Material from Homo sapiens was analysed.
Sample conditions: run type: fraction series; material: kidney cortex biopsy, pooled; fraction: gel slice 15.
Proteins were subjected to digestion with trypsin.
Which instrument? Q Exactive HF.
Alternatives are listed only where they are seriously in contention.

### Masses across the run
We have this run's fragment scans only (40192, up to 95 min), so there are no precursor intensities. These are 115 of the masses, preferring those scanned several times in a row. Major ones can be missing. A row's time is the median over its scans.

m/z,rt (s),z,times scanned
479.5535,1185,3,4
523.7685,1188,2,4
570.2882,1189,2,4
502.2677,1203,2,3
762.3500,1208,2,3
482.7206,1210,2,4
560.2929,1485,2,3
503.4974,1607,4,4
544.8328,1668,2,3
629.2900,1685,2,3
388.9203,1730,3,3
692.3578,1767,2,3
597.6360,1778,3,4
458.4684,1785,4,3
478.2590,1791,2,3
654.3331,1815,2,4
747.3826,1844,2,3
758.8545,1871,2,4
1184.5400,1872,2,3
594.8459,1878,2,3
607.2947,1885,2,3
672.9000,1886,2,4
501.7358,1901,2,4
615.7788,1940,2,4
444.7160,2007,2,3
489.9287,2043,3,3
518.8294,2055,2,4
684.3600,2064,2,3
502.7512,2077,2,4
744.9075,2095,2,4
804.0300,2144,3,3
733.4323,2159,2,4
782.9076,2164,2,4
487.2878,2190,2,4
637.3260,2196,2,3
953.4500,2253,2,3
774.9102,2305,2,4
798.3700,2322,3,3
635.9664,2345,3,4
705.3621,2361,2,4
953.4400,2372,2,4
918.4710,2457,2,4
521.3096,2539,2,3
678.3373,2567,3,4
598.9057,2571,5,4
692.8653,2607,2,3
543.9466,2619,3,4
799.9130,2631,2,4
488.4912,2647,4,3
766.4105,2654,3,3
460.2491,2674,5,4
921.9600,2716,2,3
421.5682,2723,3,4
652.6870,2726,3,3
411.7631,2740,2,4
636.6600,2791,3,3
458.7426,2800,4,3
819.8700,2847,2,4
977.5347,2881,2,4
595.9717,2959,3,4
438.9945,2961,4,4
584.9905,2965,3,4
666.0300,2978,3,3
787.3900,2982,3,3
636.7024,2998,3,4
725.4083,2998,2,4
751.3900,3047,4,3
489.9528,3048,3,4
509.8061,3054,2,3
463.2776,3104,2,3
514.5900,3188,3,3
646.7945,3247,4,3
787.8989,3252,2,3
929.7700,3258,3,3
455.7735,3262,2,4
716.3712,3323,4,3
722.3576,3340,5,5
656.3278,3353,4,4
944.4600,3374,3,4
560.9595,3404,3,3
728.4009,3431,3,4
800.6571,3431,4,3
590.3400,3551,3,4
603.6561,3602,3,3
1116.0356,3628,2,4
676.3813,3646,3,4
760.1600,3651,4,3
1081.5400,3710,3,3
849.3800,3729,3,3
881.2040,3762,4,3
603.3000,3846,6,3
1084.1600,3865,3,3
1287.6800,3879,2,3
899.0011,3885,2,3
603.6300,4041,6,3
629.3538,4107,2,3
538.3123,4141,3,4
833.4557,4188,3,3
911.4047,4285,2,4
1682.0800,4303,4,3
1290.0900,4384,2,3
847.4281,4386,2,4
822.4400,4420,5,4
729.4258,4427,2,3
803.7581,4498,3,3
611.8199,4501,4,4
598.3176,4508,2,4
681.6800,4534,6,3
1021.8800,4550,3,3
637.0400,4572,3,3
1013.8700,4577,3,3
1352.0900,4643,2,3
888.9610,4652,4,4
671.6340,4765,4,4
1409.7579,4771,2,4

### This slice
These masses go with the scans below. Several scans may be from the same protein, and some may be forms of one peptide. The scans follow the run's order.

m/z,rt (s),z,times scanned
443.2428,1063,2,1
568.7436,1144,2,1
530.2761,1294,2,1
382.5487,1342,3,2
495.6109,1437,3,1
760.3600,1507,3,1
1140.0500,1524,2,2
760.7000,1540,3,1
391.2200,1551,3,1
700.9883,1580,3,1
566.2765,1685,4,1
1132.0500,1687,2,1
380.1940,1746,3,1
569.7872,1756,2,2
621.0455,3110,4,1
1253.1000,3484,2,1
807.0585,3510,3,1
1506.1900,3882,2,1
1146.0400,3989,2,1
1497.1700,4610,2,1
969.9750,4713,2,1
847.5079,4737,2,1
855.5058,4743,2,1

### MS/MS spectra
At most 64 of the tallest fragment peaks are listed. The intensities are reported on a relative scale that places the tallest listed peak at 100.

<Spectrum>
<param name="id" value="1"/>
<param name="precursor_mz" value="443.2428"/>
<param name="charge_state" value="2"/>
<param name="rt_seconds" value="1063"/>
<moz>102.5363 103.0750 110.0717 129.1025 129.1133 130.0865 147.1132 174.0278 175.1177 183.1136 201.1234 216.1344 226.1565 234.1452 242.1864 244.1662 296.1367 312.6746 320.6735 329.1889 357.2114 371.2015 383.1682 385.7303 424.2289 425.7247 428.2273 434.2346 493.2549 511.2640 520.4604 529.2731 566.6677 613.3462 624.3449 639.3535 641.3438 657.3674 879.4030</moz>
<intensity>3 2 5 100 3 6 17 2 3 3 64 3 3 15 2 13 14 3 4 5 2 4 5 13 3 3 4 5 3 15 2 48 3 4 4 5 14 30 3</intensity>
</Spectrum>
First choice: DLKTGHSK
Probability: 99%
Peaks accounted for: 110.07 = imm(H), 129.10 = y1-H2O+, 130.09 = y1-NH3+, 147.11 = y1+, 201.12 = a2+, 216.13 = y2-H2O+, 234.15 = y2+, 242.19 = LK internal, 296.14 = TGH internal, 320.67 = y6-NH3++, 329.19 = y6++, 357.21 = b3+, 371.20 = y3+, 383.17 = TGHS internal, 385.73 = y7++, 424.23 = KTGH internal, 428.23 = y4+, 434.23 = precursor-H2O++, 511.26 = y5-H2O+, 529.27 = y5+, 639.35 = y6-H2O+, 657.37 = y6+

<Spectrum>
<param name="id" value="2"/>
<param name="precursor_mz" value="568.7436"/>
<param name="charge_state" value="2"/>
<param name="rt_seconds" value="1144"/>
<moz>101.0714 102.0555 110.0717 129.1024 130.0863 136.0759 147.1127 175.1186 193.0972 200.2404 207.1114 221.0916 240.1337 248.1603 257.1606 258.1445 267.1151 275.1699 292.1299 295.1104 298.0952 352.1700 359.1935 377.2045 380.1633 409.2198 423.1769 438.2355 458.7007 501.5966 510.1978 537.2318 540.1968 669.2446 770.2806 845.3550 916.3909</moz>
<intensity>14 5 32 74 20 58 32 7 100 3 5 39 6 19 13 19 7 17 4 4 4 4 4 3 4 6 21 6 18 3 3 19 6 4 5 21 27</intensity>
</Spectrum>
First choice: GYAGNHC[Carbamidomethyl]ETK
Probability: 99%
Peaks accounted for: 102.06 = imm(E), 110.07 = imm(H), 129.10 = y1-H2O+, 130.09 = y1-NH3+, 136.08 = imm(Y), 147.11 = y1+, 193.10 = a2+, 221.09 = b2+, 248.16 = y2+, 292.13 = b3+, 298.10 = HC[Carbamidomethyl] internal, 359.19 = y3-H2O+, 377.20 = y3+, 423.18 = y7++, 458.70 = y8++, 537.23 = y4+, 845.36 = y7+, 916.39 = y8+

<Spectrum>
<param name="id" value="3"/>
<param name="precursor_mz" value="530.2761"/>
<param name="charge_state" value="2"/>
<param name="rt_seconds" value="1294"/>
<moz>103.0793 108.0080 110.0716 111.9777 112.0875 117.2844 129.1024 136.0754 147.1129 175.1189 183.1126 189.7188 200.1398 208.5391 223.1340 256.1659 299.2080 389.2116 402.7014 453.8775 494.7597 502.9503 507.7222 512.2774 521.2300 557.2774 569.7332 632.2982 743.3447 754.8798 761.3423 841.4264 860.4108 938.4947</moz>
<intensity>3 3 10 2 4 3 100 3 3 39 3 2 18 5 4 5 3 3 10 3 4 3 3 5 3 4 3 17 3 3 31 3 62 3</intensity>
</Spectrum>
First choice: AKVENEVDR
Probability: 99%
Peaks accounted for: 112.09 = imm(R-NH3), 175.12 = y1+, 183.11 = b2-NH3+, 200.14 = b2+, 299.21 = b3+, 389.21 = y3+, 494.76 = y8++, 632.30 = y5+, 761.34 = y6+, 860.41 = y7+

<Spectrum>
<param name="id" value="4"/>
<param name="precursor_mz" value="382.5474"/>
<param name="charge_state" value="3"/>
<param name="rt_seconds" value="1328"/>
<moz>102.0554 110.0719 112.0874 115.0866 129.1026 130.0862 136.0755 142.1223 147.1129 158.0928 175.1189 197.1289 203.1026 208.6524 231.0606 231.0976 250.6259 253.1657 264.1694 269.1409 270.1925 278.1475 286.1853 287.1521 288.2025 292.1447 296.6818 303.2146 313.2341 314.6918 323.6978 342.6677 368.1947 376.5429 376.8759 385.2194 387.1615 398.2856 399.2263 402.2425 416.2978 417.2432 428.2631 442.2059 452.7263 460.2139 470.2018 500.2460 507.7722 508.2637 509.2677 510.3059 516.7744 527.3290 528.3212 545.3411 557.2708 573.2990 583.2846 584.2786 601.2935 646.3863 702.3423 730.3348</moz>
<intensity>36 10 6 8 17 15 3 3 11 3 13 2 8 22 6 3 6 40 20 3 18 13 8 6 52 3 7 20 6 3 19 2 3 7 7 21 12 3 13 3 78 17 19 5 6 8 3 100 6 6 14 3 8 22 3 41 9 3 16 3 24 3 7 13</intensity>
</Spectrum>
First choice: LRDDTELRK
Probability: 99%
Peaks accounted for: 102.06 = imm(E), 112.09 = imm(R-NH3), 129.10 = y1-H2O+, 130.09 = y1-NH3+, 147.11 = y1+, 203.10 = TE-CO internal, 208.65 = y3++, 231.06 = DD internal, 231.10 = TE internal, 250.63 = b4++, 253.17 = b2-NH3+, 264.17 = y4-H2O++, 270.19 = b2+, 286.19 = y2-NH3+, 292.14 = b5-H2O++, 303.21 = y2+, 314.69 = y5-H2O++, 323.70 = y5++, 368.19 = b3-NH3+, 376.54 = precursor-H2O+++, 376.88 = precursor-NH3+++, 385.22 = b3+, 387.16 = RDD internal, 398.29 = y3-H2O+, 416.30 = y3+, 500.25 = b4+, 507.77 = y8-H2O++, 508.26 = y8-NH3++, 516.77 = y8++, 527.33 = y4-H2O+, 545.34 = y4+, 573.30 = a5+, 583.28 = b5-H2O+, 601.29 = b5+, 646.39 = y5+, 702.34 = a6+, 730.33 = b6+

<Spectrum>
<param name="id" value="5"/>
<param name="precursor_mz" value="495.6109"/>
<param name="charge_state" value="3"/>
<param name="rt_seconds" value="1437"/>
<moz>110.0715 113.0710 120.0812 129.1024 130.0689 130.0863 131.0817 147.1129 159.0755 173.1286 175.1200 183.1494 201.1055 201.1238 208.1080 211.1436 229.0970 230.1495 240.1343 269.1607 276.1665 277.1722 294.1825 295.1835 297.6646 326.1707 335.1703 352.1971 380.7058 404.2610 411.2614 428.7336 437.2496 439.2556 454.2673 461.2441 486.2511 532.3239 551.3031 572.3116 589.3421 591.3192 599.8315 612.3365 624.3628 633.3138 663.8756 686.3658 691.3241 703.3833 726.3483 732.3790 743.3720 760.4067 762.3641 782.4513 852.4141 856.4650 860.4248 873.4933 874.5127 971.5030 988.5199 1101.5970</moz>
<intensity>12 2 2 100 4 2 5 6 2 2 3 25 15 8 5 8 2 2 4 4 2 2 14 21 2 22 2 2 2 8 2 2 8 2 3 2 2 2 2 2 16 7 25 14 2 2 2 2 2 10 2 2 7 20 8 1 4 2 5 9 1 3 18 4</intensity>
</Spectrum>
First choice: GTKPIDLGNGQTRK
Probability: 99%
Peaks accounted for: 129.10 = y1-H2O+, 130.09 = y1-NH3+, 131.08 = a2+, 147.11 = y1+, 159.08 = b2+, 269.16 = b3-H2O+, 297.66 = b6-H2O++, 326.17 = PID internal, 352.20 = y6++, 380.71 = y7++, 404.26 = y3+, 428.73 = y8-NH3++, 437.25 = y8++, 439.26 = PIDL internal, 454.27 = KPID internal, 486.25 = y9-NH3++, 532.32 = y4+, 551.30 = y10++, 572.31 = y5-NH3+, 589.34 = y5+, 591.32 = y11-NH3++, 599.83 = y11++, 612.34 = b6+, 663.88 = y12++, 686.37 = y6-NH3+, 703.38 = y6+, 743.37 = y7-NH3+, 760.41 = y7+, 782.45 = b8+, 856.47 = y8-NH3+, 873.49 = y8+, 971.50 = y9-NH3+, 988.52 = y9+, 1101.60 = y10+

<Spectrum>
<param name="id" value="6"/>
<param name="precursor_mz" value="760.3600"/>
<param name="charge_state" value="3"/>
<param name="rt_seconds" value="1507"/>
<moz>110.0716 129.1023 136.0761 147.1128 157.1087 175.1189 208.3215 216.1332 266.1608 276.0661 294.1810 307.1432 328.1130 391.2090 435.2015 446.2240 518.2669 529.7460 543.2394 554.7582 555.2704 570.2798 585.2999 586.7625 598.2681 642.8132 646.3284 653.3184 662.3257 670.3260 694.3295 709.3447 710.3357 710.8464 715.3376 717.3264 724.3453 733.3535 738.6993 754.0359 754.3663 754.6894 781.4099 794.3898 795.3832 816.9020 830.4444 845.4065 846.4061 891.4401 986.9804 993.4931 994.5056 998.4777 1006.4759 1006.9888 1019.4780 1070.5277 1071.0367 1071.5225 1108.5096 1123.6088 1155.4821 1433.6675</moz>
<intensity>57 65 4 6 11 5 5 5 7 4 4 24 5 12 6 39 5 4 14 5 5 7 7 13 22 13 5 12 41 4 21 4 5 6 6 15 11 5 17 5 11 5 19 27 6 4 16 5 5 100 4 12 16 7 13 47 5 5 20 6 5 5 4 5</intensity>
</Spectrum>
First choice: RPM[Oxidation]GQMKPDDSKPPVYGAC[Carbamidomethyl]K isolated at M+1
Probability: 90%
Peaks accounted for: 129.10 = y1-H2O+, 136.08 = imm(Y), 147.11 = y1+, 294.18 = PPV internal, 307.14 = y2+, 328.11 = PDD internal, 435.20 = y4+, 446.22 = y8++, 543.24 = PDDSK internal, 585.30 = PPVYGA internal, 586.76 = b10++, 598.27 = y5+, 653.32 = b6-CH4SO+, 694.33 = b12++, 717.33 = b6+, 738.70 = precursor-CH4SO+++, 754.04 = precursor-H2O+++, 754.37 = precursor-NH3+++, 781.41 = b7-CH4SO+, 794.39 = y7+, 845.41 = b7+, 846.41 = b7+ 13C, 891.44 = y8+, 993.49 = b9-CH4SO+, 1155.48 = b10-NH3+, 1433.67 = y13+

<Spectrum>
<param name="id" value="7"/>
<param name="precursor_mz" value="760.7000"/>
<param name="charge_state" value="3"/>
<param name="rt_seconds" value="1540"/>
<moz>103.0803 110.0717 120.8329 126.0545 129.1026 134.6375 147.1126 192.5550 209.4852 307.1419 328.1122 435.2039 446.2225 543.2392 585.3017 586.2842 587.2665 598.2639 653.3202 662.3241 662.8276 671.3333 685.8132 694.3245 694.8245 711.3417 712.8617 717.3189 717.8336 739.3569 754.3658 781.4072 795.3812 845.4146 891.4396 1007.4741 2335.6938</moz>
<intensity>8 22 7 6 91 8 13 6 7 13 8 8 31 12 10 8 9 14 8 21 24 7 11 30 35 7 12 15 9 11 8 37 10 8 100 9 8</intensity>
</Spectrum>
First choice: RPM[Oxidation]GQMKPDDSKPPVYGAC[Carbamidomethyl]K isolated at M+2
Probability: 70%
Alternative assignments: RPMGQM[Oxidation]KPDDSKPPVYGAC[Carbamidomethyl]K isolated at M+2 (20%)
Too few site-determining ions to place the modification firmly.
Fragments explained for the first candidate: 129.10 = y1-H2O+, 147.11 = y1+, 307.14 = y2+, 328.11 = PDD internal, 435.20 = y4+, 446.22 = y8++, 543.24 = PDDSK internal, 585.30 = PPVYGA internal, 586.28 = b5+, 598.26 = y5+, 653.32 = b6-CH4SO+, 685.81 = b12-NH3++, 694.32 = b12++, 694.82 = b12++ 13C, 717.32 = b6+, 754.37 = precursor-NH3+++, 845.41 = b7+, 891.44 = y8+

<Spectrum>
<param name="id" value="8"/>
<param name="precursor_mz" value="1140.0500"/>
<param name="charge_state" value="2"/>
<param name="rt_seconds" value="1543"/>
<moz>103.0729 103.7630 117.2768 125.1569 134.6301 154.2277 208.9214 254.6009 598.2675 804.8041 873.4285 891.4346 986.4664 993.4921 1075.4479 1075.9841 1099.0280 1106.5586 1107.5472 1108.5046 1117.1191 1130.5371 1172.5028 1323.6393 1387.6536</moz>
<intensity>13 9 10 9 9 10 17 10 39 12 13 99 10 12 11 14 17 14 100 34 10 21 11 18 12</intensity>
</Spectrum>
First choice: RPMGQM[Oxidation]KPDDSKPPVYGAC[Carbamidomethyl]K isolated at M+1
Probability: 40%
Alternative assignments: RPM[Oxidation]GQMKPDDSKPPVYGAC[Carbamidomethyl]K isolated at M+1 (15%)
Too few site-determining ions to place the modification firmly.
Fragments explained for the first candidate: 598.27 = y5+, 891.43 = y8+, 986.47 = b18++, 993.49 = b9-CH4SO+, 1106.56 = y10+, 1130.54 = precursor-H2O++, 1172.50 = b10+, 1323.64 = b12-CH4SO+, 1387.65 = b12+

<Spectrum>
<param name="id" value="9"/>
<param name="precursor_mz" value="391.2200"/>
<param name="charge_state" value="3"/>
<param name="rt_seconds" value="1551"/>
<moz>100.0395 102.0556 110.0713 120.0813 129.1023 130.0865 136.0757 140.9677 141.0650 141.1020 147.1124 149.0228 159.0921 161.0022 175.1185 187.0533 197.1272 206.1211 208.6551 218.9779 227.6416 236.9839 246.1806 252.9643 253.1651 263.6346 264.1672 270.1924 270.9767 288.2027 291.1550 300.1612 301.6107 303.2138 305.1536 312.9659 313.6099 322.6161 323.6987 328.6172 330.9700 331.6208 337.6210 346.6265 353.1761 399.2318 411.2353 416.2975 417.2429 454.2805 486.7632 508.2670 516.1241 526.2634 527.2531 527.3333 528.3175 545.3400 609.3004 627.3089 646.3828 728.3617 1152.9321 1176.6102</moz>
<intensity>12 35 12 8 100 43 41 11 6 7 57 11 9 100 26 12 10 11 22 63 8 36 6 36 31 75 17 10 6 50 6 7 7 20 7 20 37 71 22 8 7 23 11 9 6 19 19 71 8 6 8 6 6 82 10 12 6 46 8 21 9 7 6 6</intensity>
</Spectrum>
First choice: [Delta:H(2)C(2)]-LRDDTELRK
Probability: 40%
Peaks accounted for: 102.06 = imm(E), 129.10 = y1-H2O+, 130.09 = y1-NH3+, 147.11 = y1+, 206.12 = b3++, 208.66 = y3++, 263.63 = b4++, 264.17 = y4-H2O++, 303.21 = y2+, 305.15 = b5-H2O++, 323.70 = y5++, 399.23 = ELR internal, 411.24 = b3+, 416.30 = y3+, 508.27 = y8-NH3++, 526.26 = b4+, 527.33 = y4-H2O+, 528.32 = y4-NH3+, 545.34 = y4+, 609.30 = b5-H2O+, 627.31 = b5+, 646.38 = y5+

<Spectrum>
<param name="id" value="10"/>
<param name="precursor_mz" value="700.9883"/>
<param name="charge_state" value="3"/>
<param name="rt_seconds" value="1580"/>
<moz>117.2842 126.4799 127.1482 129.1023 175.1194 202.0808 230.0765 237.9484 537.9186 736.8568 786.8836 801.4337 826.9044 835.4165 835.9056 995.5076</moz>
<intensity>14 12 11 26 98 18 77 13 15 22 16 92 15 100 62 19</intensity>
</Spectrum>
First choice: NDSDPTYGQQGHPNTWKR
Probability: 90%
Peaks accounted for: 175.12 = y1+, 202.08 = a2+, 230.08 = b2+, 786.88 = y13++, 801.43 = y6+, 826.90 = y14-NH3++, 835.42 = y14++, 995.51 = y8+

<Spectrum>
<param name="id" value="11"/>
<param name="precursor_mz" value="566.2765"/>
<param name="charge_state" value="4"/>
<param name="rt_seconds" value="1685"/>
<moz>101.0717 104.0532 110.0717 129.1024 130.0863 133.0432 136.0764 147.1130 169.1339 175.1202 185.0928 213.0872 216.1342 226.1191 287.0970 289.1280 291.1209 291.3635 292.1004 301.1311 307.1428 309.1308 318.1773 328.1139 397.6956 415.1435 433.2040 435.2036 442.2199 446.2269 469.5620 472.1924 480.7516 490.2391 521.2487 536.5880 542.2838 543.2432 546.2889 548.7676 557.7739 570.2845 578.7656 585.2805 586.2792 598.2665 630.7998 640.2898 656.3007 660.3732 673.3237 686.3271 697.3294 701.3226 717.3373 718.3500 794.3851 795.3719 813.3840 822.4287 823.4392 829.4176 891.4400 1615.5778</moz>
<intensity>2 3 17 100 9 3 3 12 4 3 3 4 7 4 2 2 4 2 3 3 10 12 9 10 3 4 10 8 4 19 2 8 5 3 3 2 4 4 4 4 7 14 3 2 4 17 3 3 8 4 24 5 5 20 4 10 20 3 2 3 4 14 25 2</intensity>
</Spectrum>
First choice: RPMGQMKPDDSKPPVYGAC[Carbamidomethyl]K
Probability: 99%
Peaks accounted for: 101.07 = imm(Q), 104.05 = imm(M), 129.10 = y1-H2O+, 130.09 = y1-NH3+, 133.04 = imm(C(cam)), 136.08 = imm(Y), 147.11 = y1+, 291.12 = y5-NH3++, 307.14 = y2+, 328.11 = PDD internal, 397.70 = y7++, 415.14 = PDDS internal, 435.20 = y4+, 442.22 = b4+, 446.23 = y8++, 490.24 = b13+++, 521.25 = b9++, 542.28 = a5+, 543.24 = PDDSK internal, 570.28 = b5+, 578.77 = b10++, 598.27 = y5+, 640.29 = PDDSKP internal, 673.32 = a6+, 686.33 = b12++, 697.33 = y6+, 701.32 = b6+, 717.34 = y13++, 794.39 = y7+, 829.42 = b7+, 891.44 = y8+

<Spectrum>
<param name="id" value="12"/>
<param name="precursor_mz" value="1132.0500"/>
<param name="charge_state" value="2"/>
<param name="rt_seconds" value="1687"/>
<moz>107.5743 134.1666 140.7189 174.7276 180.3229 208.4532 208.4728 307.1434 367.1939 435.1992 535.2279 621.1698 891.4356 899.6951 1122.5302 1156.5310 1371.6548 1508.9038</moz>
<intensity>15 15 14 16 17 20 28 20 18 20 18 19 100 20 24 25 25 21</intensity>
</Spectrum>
First choice: RPMGQMKPDDSKPPVYGAC[Carbamidomethyl]K isolated at M+1
Probability: 60%
Peaks accounted for: 307.14 = y2+, 367.19 = b3-H2O+, 435.20 = y4+, 891.44 = y8+, 1122.53 = precursor-H2O++, 1156.53 = b10+, 1371.65 = b12+

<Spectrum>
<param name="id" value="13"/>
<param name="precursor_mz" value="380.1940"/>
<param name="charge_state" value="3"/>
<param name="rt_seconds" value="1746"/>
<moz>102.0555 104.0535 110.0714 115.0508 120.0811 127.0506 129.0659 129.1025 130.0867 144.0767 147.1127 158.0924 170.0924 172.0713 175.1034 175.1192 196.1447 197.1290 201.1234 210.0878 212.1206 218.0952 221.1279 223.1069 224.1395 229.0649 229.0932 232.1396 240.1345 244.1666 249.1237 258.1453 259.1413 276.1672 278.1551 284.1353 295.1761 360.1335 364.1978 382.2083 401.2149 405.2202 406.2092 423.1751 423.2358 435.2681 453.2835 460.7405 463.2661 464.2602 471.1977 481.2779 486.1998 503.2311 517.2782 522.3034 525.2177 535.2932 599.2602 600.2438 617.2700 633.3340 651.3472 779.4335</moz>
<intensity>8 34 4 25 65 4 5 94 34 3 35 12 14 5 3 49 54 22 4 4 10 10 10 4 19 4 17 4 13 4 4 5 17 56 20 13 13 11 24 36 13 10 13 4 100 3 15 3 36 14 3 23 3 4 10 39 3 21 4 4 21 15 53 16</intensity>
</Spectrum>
First choice: GGNMKEVFTR
Probability: 99%
Peaks accounted for: 102.06 = imm(E), 104.05 = imm(M), 115.05 = b2+, 120.08 = imm(F), 144.08 = GN-CO internal, 158.09 = y1-NH3+, 172.07 = GN internal, 175.12 = y1+, 212.12 = y3++, 221.13 = FT-CO internal, 229.09 = b3+, 240.13 = KE-H2O internal, 249.12 = FT internal, 258.15 = KE internal, 259.14 = y2-NH3+, 276.17 = y2+, 360.13 = b4+, 405.22 = y3-H2O+, 406.21 = y3-NH3+, 423.24 = y3+, 471.20 = b5-NH3+, 503.23 = NMKE internal, 522.30 = y4+, 599.26 = b6-H2O+, 600.24 = b6-NH3+, 617.27 = b6+, 633.33 = y5-H2O+, 651.35 = y5+

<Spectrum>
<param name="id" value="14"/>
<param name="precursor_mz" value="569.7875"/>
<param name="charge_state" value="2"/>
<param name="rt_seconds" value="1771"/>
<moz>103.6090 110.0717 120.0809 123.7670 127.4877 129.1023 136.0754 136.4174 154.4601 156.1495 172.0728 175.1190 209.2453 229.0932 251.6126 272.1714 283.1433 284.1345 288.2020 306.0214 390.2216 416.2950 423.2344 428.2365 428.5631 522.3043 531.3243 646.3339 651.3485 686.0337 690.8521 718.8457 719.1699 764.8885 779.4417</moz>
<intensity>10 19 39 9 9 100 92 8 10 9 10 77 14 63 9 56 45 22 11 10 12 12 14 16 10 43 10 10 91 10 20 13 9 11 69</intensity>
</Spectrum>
The same neutral mass as scan 13, at another charge and at about the same time. Shared peaks include scan 13's b3+, y1+, y3+, y4+ and y5+.
First choice: GGNMKEVFTR
Probability: 99%
Peaks accounted for: 120.08 = imm(F), 172.07 = GN internal, 175.12 = y1+, 229.09 = b3+, 390.22 = y6++, 423.23 = y3+, 522.30 = y4+, 651.35 = y5+, 779.44 = y6+

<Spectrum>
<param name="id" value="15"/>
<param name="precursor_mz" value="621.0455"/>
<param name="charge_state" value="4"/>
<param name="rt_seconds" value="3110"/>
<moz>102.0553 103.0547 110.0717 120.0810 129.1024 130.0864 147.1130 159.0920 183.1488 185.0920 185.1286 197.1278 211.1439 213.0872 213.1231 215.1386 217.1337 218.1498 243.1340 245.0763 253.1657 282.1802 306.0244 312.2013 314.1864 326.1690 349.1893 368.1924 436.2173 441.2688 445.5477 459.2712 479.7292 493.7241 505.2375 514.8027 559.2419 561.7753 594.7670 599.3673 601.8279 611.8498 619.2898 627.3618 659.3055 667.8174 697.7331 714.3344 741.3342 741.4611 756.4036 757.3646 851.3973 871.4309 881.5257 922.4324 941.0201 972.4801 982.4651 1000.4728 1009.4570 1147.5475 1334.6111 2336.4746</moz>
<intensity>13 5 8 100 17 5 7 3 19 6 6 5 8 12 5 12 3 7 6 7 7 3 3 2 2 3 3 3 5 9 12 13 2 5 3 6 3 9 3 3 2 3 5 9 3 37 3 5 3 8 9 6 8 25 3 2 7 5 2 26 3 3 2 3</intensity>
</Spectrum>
First choice: [Acetyl]-LRFPAEDEFPDLSAHNNHMAK
Probability: 85%
Peaks accounted for: 102.06 = imm(E), 110.07 = imm(H), 120.08 = imm(F), 129.10 = y1-H2O+, 130.09 = y1-NH3+, 147.11 = y1+, 185.09 = PD-CO internal, 213.09 = PD internal, 218.15 = y2+, 245.08 = ED internal, 312.20 = b2+, 314.19 = b5++, 326.17 = PDL internal, 349.19 = y3+, 436.22 = b7++, 445.55 = y12+++, 459.27 = b3+, 505.24 = y9++, 561.78 = y10++, 599.37 = a5+, 619.29 = y11++, 627.36 = b5+, 659.31 = y12-NH3++, 667.82 = y12++, 714.33 = y6+, 756.40 = b6+, 851.40 = y7+, 871.43 = b7+, 922.43 = y8+, 972.48 = a8+, 982.47 = b8-H2O+, 1000.47 = b8+, 1009.46 = y9+, 1147.55 = b9+, 1334.61 = y12+

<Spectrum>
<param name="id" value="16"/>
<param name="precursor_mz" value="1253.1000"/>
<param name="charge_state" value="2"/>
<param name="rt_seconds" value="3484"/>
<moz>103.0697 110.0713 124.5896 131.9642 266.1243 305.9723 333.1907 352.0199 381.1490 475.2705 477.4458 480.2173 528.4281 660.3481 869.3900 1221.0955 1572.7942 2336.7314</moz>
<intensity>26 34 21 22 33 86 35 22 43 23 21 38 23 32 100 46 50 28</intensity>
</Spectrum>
First choice: HQDVFNQPTLNSFM[Oxidation]GLGQAAWK
Probability: 90%
Peaks accounted for: 110.07 = imm(H), 266.12 = b2+, 333.19 = y2+, 381.15 = b3+, 475.27 = y4+, 480.22 = b4+, 660.35 = y6+, 869.39 = b7+, 1221.10 = precursor-CH4SO++

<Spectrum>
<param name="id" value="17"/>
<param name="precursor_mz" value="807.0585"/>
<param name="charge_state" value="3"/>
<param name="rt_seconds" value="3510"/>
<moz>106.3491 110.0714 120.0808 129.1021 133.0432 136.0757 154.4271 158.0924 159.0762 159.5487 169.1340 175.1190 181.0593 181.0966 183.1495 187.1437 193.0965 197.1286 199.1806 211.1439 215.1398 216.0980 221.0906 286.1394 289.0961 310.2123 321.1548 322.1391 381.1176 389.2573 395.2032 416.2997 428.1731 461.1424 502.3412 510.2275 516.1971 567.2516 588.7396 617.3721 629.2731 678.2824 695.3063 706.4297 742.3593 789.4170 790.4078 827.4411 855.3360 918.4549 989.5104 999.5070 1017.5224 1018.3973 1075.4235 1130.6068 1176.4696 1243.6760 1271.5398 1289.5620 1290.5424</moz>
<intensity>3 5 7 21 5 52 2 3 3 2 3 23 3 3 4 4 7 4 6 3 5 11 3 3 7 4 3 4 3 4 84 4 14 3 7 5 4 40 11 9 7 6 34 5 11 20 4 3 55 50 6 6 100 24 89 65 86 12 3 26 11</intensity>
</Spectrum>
First choice: KFLLDGDEVIITGYC[Carbamidomethyl]QGDGYR
Probability: 99%
Peaks accounted for: 120.08 = imm(F), 133.04 = imm(C(cam)), 136.08 = imm(Y), 158.09 = y1-NH3+, 159.08 = TG internal, 175.12 = y1+, 187.14 = IT-CO internal, 193.10 = GY-CO internal, 197.13 = IT-H2O internal, 215.14 = IT internal, 221.09 = GY internal, 286.14 = LDG internal, 289.10 = C[Carbamidomethyl]Q internal, 321.15 = y2-NH3+, 322.14 = TGY internal, 389.26 = b3+, 395.20 = y3+, 428.17 = y7++, 461.14 = C[Carbamidomethyl]QGD internal, 502.34 = b4+, 510.23 = y4+, 567.25 = y5+, 588.74 = y10++, 617.37 = b5+, 678.28 = y6-NH3+, 695.31 = y6+, 742.36 = y13-H2O++, 789.42 = b7+, 855.34 = y7+, 918.45 = b8+, 999.51 = b9-H2O+, 1017.52 = b9+, 1018.40 = y8+, 1075.42 = y9+, 1130.61 = b10+, 1176.47 = y10+, 1243.68 = b11+, 1271.54 = y11-H2O+, 1289.56 = y11+

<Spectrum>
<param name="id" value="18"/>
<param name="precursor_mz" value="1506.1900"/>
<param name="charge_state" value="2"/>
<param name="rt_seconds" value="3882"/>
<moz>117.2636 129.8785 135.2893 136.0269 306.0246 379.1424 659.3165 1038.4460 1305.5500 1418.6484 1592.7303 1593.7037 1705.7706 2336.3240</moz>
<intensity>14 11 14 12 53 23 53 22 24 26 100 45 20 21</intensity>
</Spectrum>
First choice: C[Carbamidomethyl]AFISQASATMHLPATIGDYTDFYSSR isolated at M+1
Probability: 60%
Peaks accounted for: 379.14 = b3+, 659.32 = y5+, 1038.45 = y8+, 1305.55 = b12+, 1418.65 = b13+, 1592.73 = y14+

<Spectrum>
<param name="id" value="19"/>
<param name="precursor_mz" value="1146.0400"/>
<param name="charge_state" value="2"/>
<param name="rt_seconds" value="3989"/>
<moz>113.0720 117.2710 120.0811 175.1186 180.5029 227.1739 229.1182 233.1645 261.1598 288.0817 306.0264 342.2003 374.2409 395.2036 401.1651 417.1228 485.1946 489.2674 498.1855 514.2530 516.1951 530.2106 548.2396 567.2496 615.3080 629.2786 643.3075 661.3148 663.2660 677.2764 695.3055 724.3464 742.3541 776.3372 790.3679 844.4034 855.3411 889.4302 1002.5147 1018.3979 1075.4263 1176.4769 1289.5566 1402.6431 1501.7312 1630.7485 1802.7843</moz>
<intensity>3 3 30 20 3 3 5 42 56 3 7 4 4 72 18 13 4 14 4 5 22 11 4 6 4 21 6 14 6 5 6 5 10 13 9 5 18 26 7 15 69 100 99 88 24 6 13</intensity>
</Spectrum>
Relative to scan 17, this peptide measures about 128.09 Da lighter. Shared peaks include that scan's y3+, y5+, y6+, y7+, y8+, y9+, y10+ and y11+. Moved by the same mass: that scan's b7+ to 661.31 (b6+ here), b8+ to 790.37 (b7+ here), b9+ to 889.43 (b8+ here), b10+ to 1002.51 (b9+ here).
First choice: FLLDGDEVIITGYC[Carbamidomethyl]QGDGYR
Probability: 99%
Peaks accounted for: 120.08 = imm(F), 175.12 = y1+, 227.17 = LL internal, 229.12 = LD internal, 233.16 = a2+, 261.16 = b2+, 288.08 = DGD internal, 342.20 = LLD internal, 374.24 = b3+, 395.20 = y3+, 401.17 = LDGD internal, 417.12 = DGDE internal, 489.27 = b4+, 567.25 = y5+, 643.31 = b6-H2O+, 661.31 = b6+, 695.31 = y6+, 742.35 = y13-H2O++, 790.37 = b7+, 855.34 = y7+, 889.43 = b8+, 1002.51 = b9+, 1018.40 = y8+, 1075.43 = y9+, 1176.48 = y10+, 1289.56 = y11+, 1402.64 = y12+, 1501.73 = y13+, 1630.75 = y14+, 1802.78 = y16+

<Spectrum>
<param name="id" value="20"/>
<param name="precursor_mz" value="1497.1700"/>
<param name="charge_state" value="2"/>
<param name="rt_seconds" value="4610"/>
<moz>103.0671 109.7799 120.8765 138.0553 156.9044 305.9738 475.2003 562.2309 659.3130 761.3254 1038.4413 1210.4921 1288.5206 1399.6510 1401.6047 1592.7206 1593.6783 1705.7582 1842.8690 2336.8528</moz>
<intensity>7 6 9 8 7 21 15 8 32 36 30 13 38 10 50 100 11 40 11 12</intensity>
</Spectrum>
First choice: C[Pyro-carbamidomethyl]AFISQASATMHLPATIGDYTDFYSSR
Probability: 35%
Peaks accounted for: 475.20 = b4+, 562.23 = b5+, 659.31 = y5+, 761.33 = b7+, 1038.44 = y8+, 1210.49 = y10+, 1288.52 = b12+, 1401.60 = b13+, 1592.72 = y14+, 1842.87 = y16+

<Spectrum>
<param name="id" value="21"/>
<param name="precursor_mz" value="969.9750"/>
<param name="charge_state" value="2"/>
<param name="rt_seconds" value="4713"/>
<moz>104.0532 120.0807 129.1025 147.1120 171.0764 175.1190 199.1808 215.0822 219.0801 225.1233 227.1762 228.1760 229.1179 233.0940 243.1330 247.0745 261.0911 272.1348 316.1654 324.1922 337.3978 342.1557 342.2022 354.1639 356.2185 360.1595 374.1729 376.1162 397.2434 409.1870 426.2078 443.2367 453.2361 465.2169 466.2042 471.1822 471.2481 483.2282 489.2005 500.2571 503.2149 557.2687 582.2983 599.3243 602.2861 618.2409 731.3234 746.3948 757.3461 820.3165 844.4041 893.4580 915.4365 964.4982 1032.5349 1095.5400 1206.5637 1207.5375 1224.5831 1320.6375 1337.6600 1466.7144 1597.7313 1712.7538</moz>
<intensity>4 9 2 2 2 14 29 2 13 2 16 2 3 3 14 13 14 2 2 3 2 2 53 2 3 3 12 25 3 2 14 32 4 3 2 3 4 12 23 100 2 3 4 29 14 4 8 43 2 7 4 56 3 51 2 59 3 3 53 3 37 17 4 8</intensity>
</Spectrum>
First choice: LLDMELEMAFFVGPGNR
Probability: 99%
Peaks accounted for: 104.05 = imm(M), 120.08 = imm(F), 175.12 = y1+, 199.18 = a2+, 219.08 = DM-CO internal, 225.12 = EL-H2O internal, 227.18 = b2+, 229.12 = LD internal, 233.09 = ME-CO internal, 243.13 = EL internal, 247.07 = DM internal, 261.09 = ME internal, 272.13 = y2-NH3+, 324.19 = b3-H2O+, 342.20 = b3+, 360.16 = LDM internal, 374.17 = MEL internal, 376.12 = DME internal, 426.21 = y4-NH3+, 443.24 = y4+, 483.23 = y5-NH3+, 489.20 = LDME internal, 500.26 = y5+, 503.21 = MELE internal, 582.30 = y6-NH3+, 599.32 = y6+, 602.29 = b5+, 746.39 = y7+, 844.40 = b7+, 893.46 = y8+, 964.50 = y9+, 1095.54 = y10+, 1206.56 = y11-H2O+, 1224.58 = y11+, 1320.64 = y12-NH3+, 1337.66 = y12+, 1466.71 = y13+, 1597.73 = y14+

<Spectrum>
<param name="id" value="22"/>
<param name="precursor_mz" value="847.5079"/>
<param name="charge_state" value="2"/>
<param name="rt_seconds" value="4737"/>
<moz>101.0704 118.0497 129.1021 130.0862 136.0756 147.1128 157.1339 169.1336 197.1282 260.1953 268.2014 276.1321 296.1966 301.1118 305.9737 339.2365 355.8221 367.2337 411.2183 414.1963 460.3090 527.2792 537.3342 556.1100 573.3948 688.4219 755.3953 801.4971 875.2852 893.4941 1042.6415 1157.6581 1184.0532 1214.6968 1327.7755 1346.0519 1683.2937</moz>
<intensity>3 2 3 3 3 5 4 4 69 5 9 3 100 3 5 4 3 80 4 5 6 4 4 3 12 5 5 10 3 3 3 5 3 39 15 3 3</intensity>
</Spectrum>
First choice: [Delta:H(2)C(2)]-IGVAIGDQILDLSIIK
Probability: 85%
Peaks accounted for: 101.07 = imm(Q), 129.10 = y1-H2O+, 130.09 = y1-NH3+, 147.11 = y1+, 169.13 = a2+, 197.13 = b2+, 260.20 = y2+, 268.20 = a3+, 296.20 = b3+, 301.11 = GDQ internal, 339.24 = a4+, 367.23 = b4+, 414.20 = IGDQ internal, 460.31 = y4+, 537.33 = b6+, 573.39 = y5+, 688.42 = y6+, 801.50 = y7+, 893.49 = b9+, 1042.64 = y9+, 1157.66 = y10+, 1214.70 = y11+, 1327.78 = y12+

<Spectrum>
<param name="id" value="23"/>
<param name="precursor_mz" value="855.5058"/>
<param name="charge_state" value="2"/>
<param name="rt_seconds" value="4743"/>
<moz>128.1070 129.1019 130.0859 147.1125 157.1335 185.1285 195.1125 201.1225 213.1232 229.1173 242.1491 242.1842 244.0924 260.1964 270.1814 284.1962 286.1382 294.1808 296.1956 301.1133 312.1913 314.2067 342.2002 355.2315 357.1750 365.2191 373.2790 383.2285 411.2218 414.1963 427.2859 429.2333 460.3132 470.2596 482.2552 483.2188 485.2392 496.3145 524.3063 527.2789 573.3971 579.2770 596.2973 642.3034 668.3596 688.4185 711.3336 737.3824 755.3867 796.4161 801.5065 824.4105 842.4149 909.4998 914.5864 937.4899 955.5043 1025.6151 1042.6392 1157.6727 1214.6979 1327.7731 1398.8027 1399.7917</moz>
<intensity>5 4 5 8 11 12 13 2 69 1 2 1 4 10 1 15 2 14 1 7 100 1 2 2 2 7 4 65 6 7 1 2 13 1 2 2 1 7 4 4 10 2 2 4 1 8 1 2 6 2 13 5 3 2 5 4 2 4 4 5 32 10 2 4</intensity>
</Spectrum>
Compared with scan 22, this peptide measures about 16.00 Da heavier. The peaks in common include that scan's y4+, y5+, y6+, y7+, y9+, y10+, y11+ and y12+. Moved by the same mass: scan 22's b2+ to 213.12, b3+ to 312.19, b4+ to 383.23, b9+ to 909.50.
First choice: [Acetyl]-IGVAIGDQILDLSIIK
Probability: 85%
Peaks accounted for: 128.11 = a1+, 129.10 = y1-H2O+, 130.09 = y1-NH3+, 147.11 = y1+, 185.13 = a2+, 195.11 = b2-H2O+, 201.12 = LS internal, 213.12 = b2+, 229.12 = LD internal, 242.15 = QI internal, 242.18 = y2-H2O+, 244.09 = DQ internal, 260.20 = y2+, 284.20 = a3+, 286.14 = IGD internal, 294.18 = b3-H2O+, 296.20 = LSI-H2O internal, 301.11 = GDQ internal, 312.19 = b3+, 314.21 = LSI internal, 342.20 = ILD internal, 355.23 = a4+, 357.18 = DQI internal, 365.22 = b4-H2O+, 373.28 = y3+, 383.23 = b4+, 414.20 = IGDQ internal, 429.23 = LDLS internal, 460.31 = y4+, 470.26 = DQIL internal, 496.31 = b5+, 573.40 = y5+, 668.36 = b7+, 688.42 = y6+, 796.42 = b8+, 801.51 = y7+, 909.50 = b9+, 914.59 = y8+, 1025.62 = y9-NH3+, 1042.64 = y9+, 1157.67 = y10+, 1214.70 = y11+, 1327.77 = y12+, 1398.80 = y13+

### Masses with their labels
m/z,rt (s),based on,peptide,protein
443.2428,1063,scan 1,DLKTGHSK,TARDBP
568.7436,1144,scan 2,GYAGNHC[Carbamidomethyl]ETK,MFGE8
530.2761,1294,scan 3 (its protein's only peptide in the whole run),AKVENEVDR,TSPAN3 (rests on one peptide)
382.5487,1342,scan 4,LRDDTELRK,FAH
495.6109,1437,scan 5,GTKPIDLGNGQTRK,FAH
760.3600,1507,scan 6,RPM[Oxidation]GQMKPDDSKPPVYGAC[Carbamidomethyl]K isolated at M+1,FAH
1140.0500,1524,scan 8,RPMGQM[Oxidation]KPDDSKPPVYGAC[Carbamidomethyl]K isolated at M+1 (only a guess),"FAH, if the peptide is right"
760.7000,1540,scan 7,RPM[Oxidation]GQMKPDDSKPPVYGAC[Carbamidomethyl]K isolated at M+2 (site uncertain),FAH
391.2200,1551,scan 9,[Delta:H(2)C(2)]-LRDDTELRK (only a guess),"FAH, if the peptide is right"
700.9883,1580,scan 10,NDSDPTYGQQGHPNTWKR,LPP
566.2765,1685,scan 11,RPMGQMKPDDSKPPVYGAC[Carbamidomethyl]K,FAH
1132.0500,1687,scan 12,RPMGQMKPDDSKPPVYGAC[Carbamidomethyl]K isolated at M+1 (uncertain),"FAH, if the peptide is right"
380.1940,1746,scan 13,GGNMKEVFTR,CKB
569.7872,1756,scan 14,GGNMKEVFTR,CKB
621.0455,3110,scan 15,[Acetyl]-LRFPAEDEFPDLSAHNNHMAK,CKB
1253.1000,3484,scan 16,HQDVFNQPTLNSFM[Oxidation]GLGQAAWK,FAH
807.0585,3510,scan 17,KFLLDGDEVIITGYC[Carbamidomethyl]QGDGYR,FAH
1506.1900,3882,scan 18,C[Carbamidomethyl]AFISQASATMHLPATIGDYTDFYSSR isolated at M+1 (uncertain),"FAH, if the peptide is right"
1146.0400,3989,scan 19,FLLDGDEVIITGYC[Carbamidomethyl]QGDGYR,FAH
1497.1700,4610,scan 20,C[Pyro-carbamidomethyl]AFISQASATMHLPATIGDYTDFYSSR (only a guess),"FAH, if the peptide is right"
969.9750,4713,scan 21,LLDMELEMAFFVGPGNR,FAH
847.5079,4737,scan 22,[Delta:H(2)C(2)]-IGVAIGDQILDLSIIK,FAH
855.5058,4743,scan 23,[Acetyl]-IGVAIGDQILDLSIIK,FAH

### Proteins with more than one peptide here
- Scans 4, 5, 6, 7, 11, 16, 17, 19, 21, 22 and 23: 8 peptides of Fumarylacetoacetase (FAH, P16930). These scans cover residues 32-47, 58-79, 96-104, 175-211 and 369-402 of its 419 residues. Scans 8, 9, 12, 18 and 20 may belong here too.
- Scans 13, 14 and 15: 2 peptides of Creatine kinase B-type (CKB, P12277). These scans cover residues 12-32 and 243-252 of its 381 residues.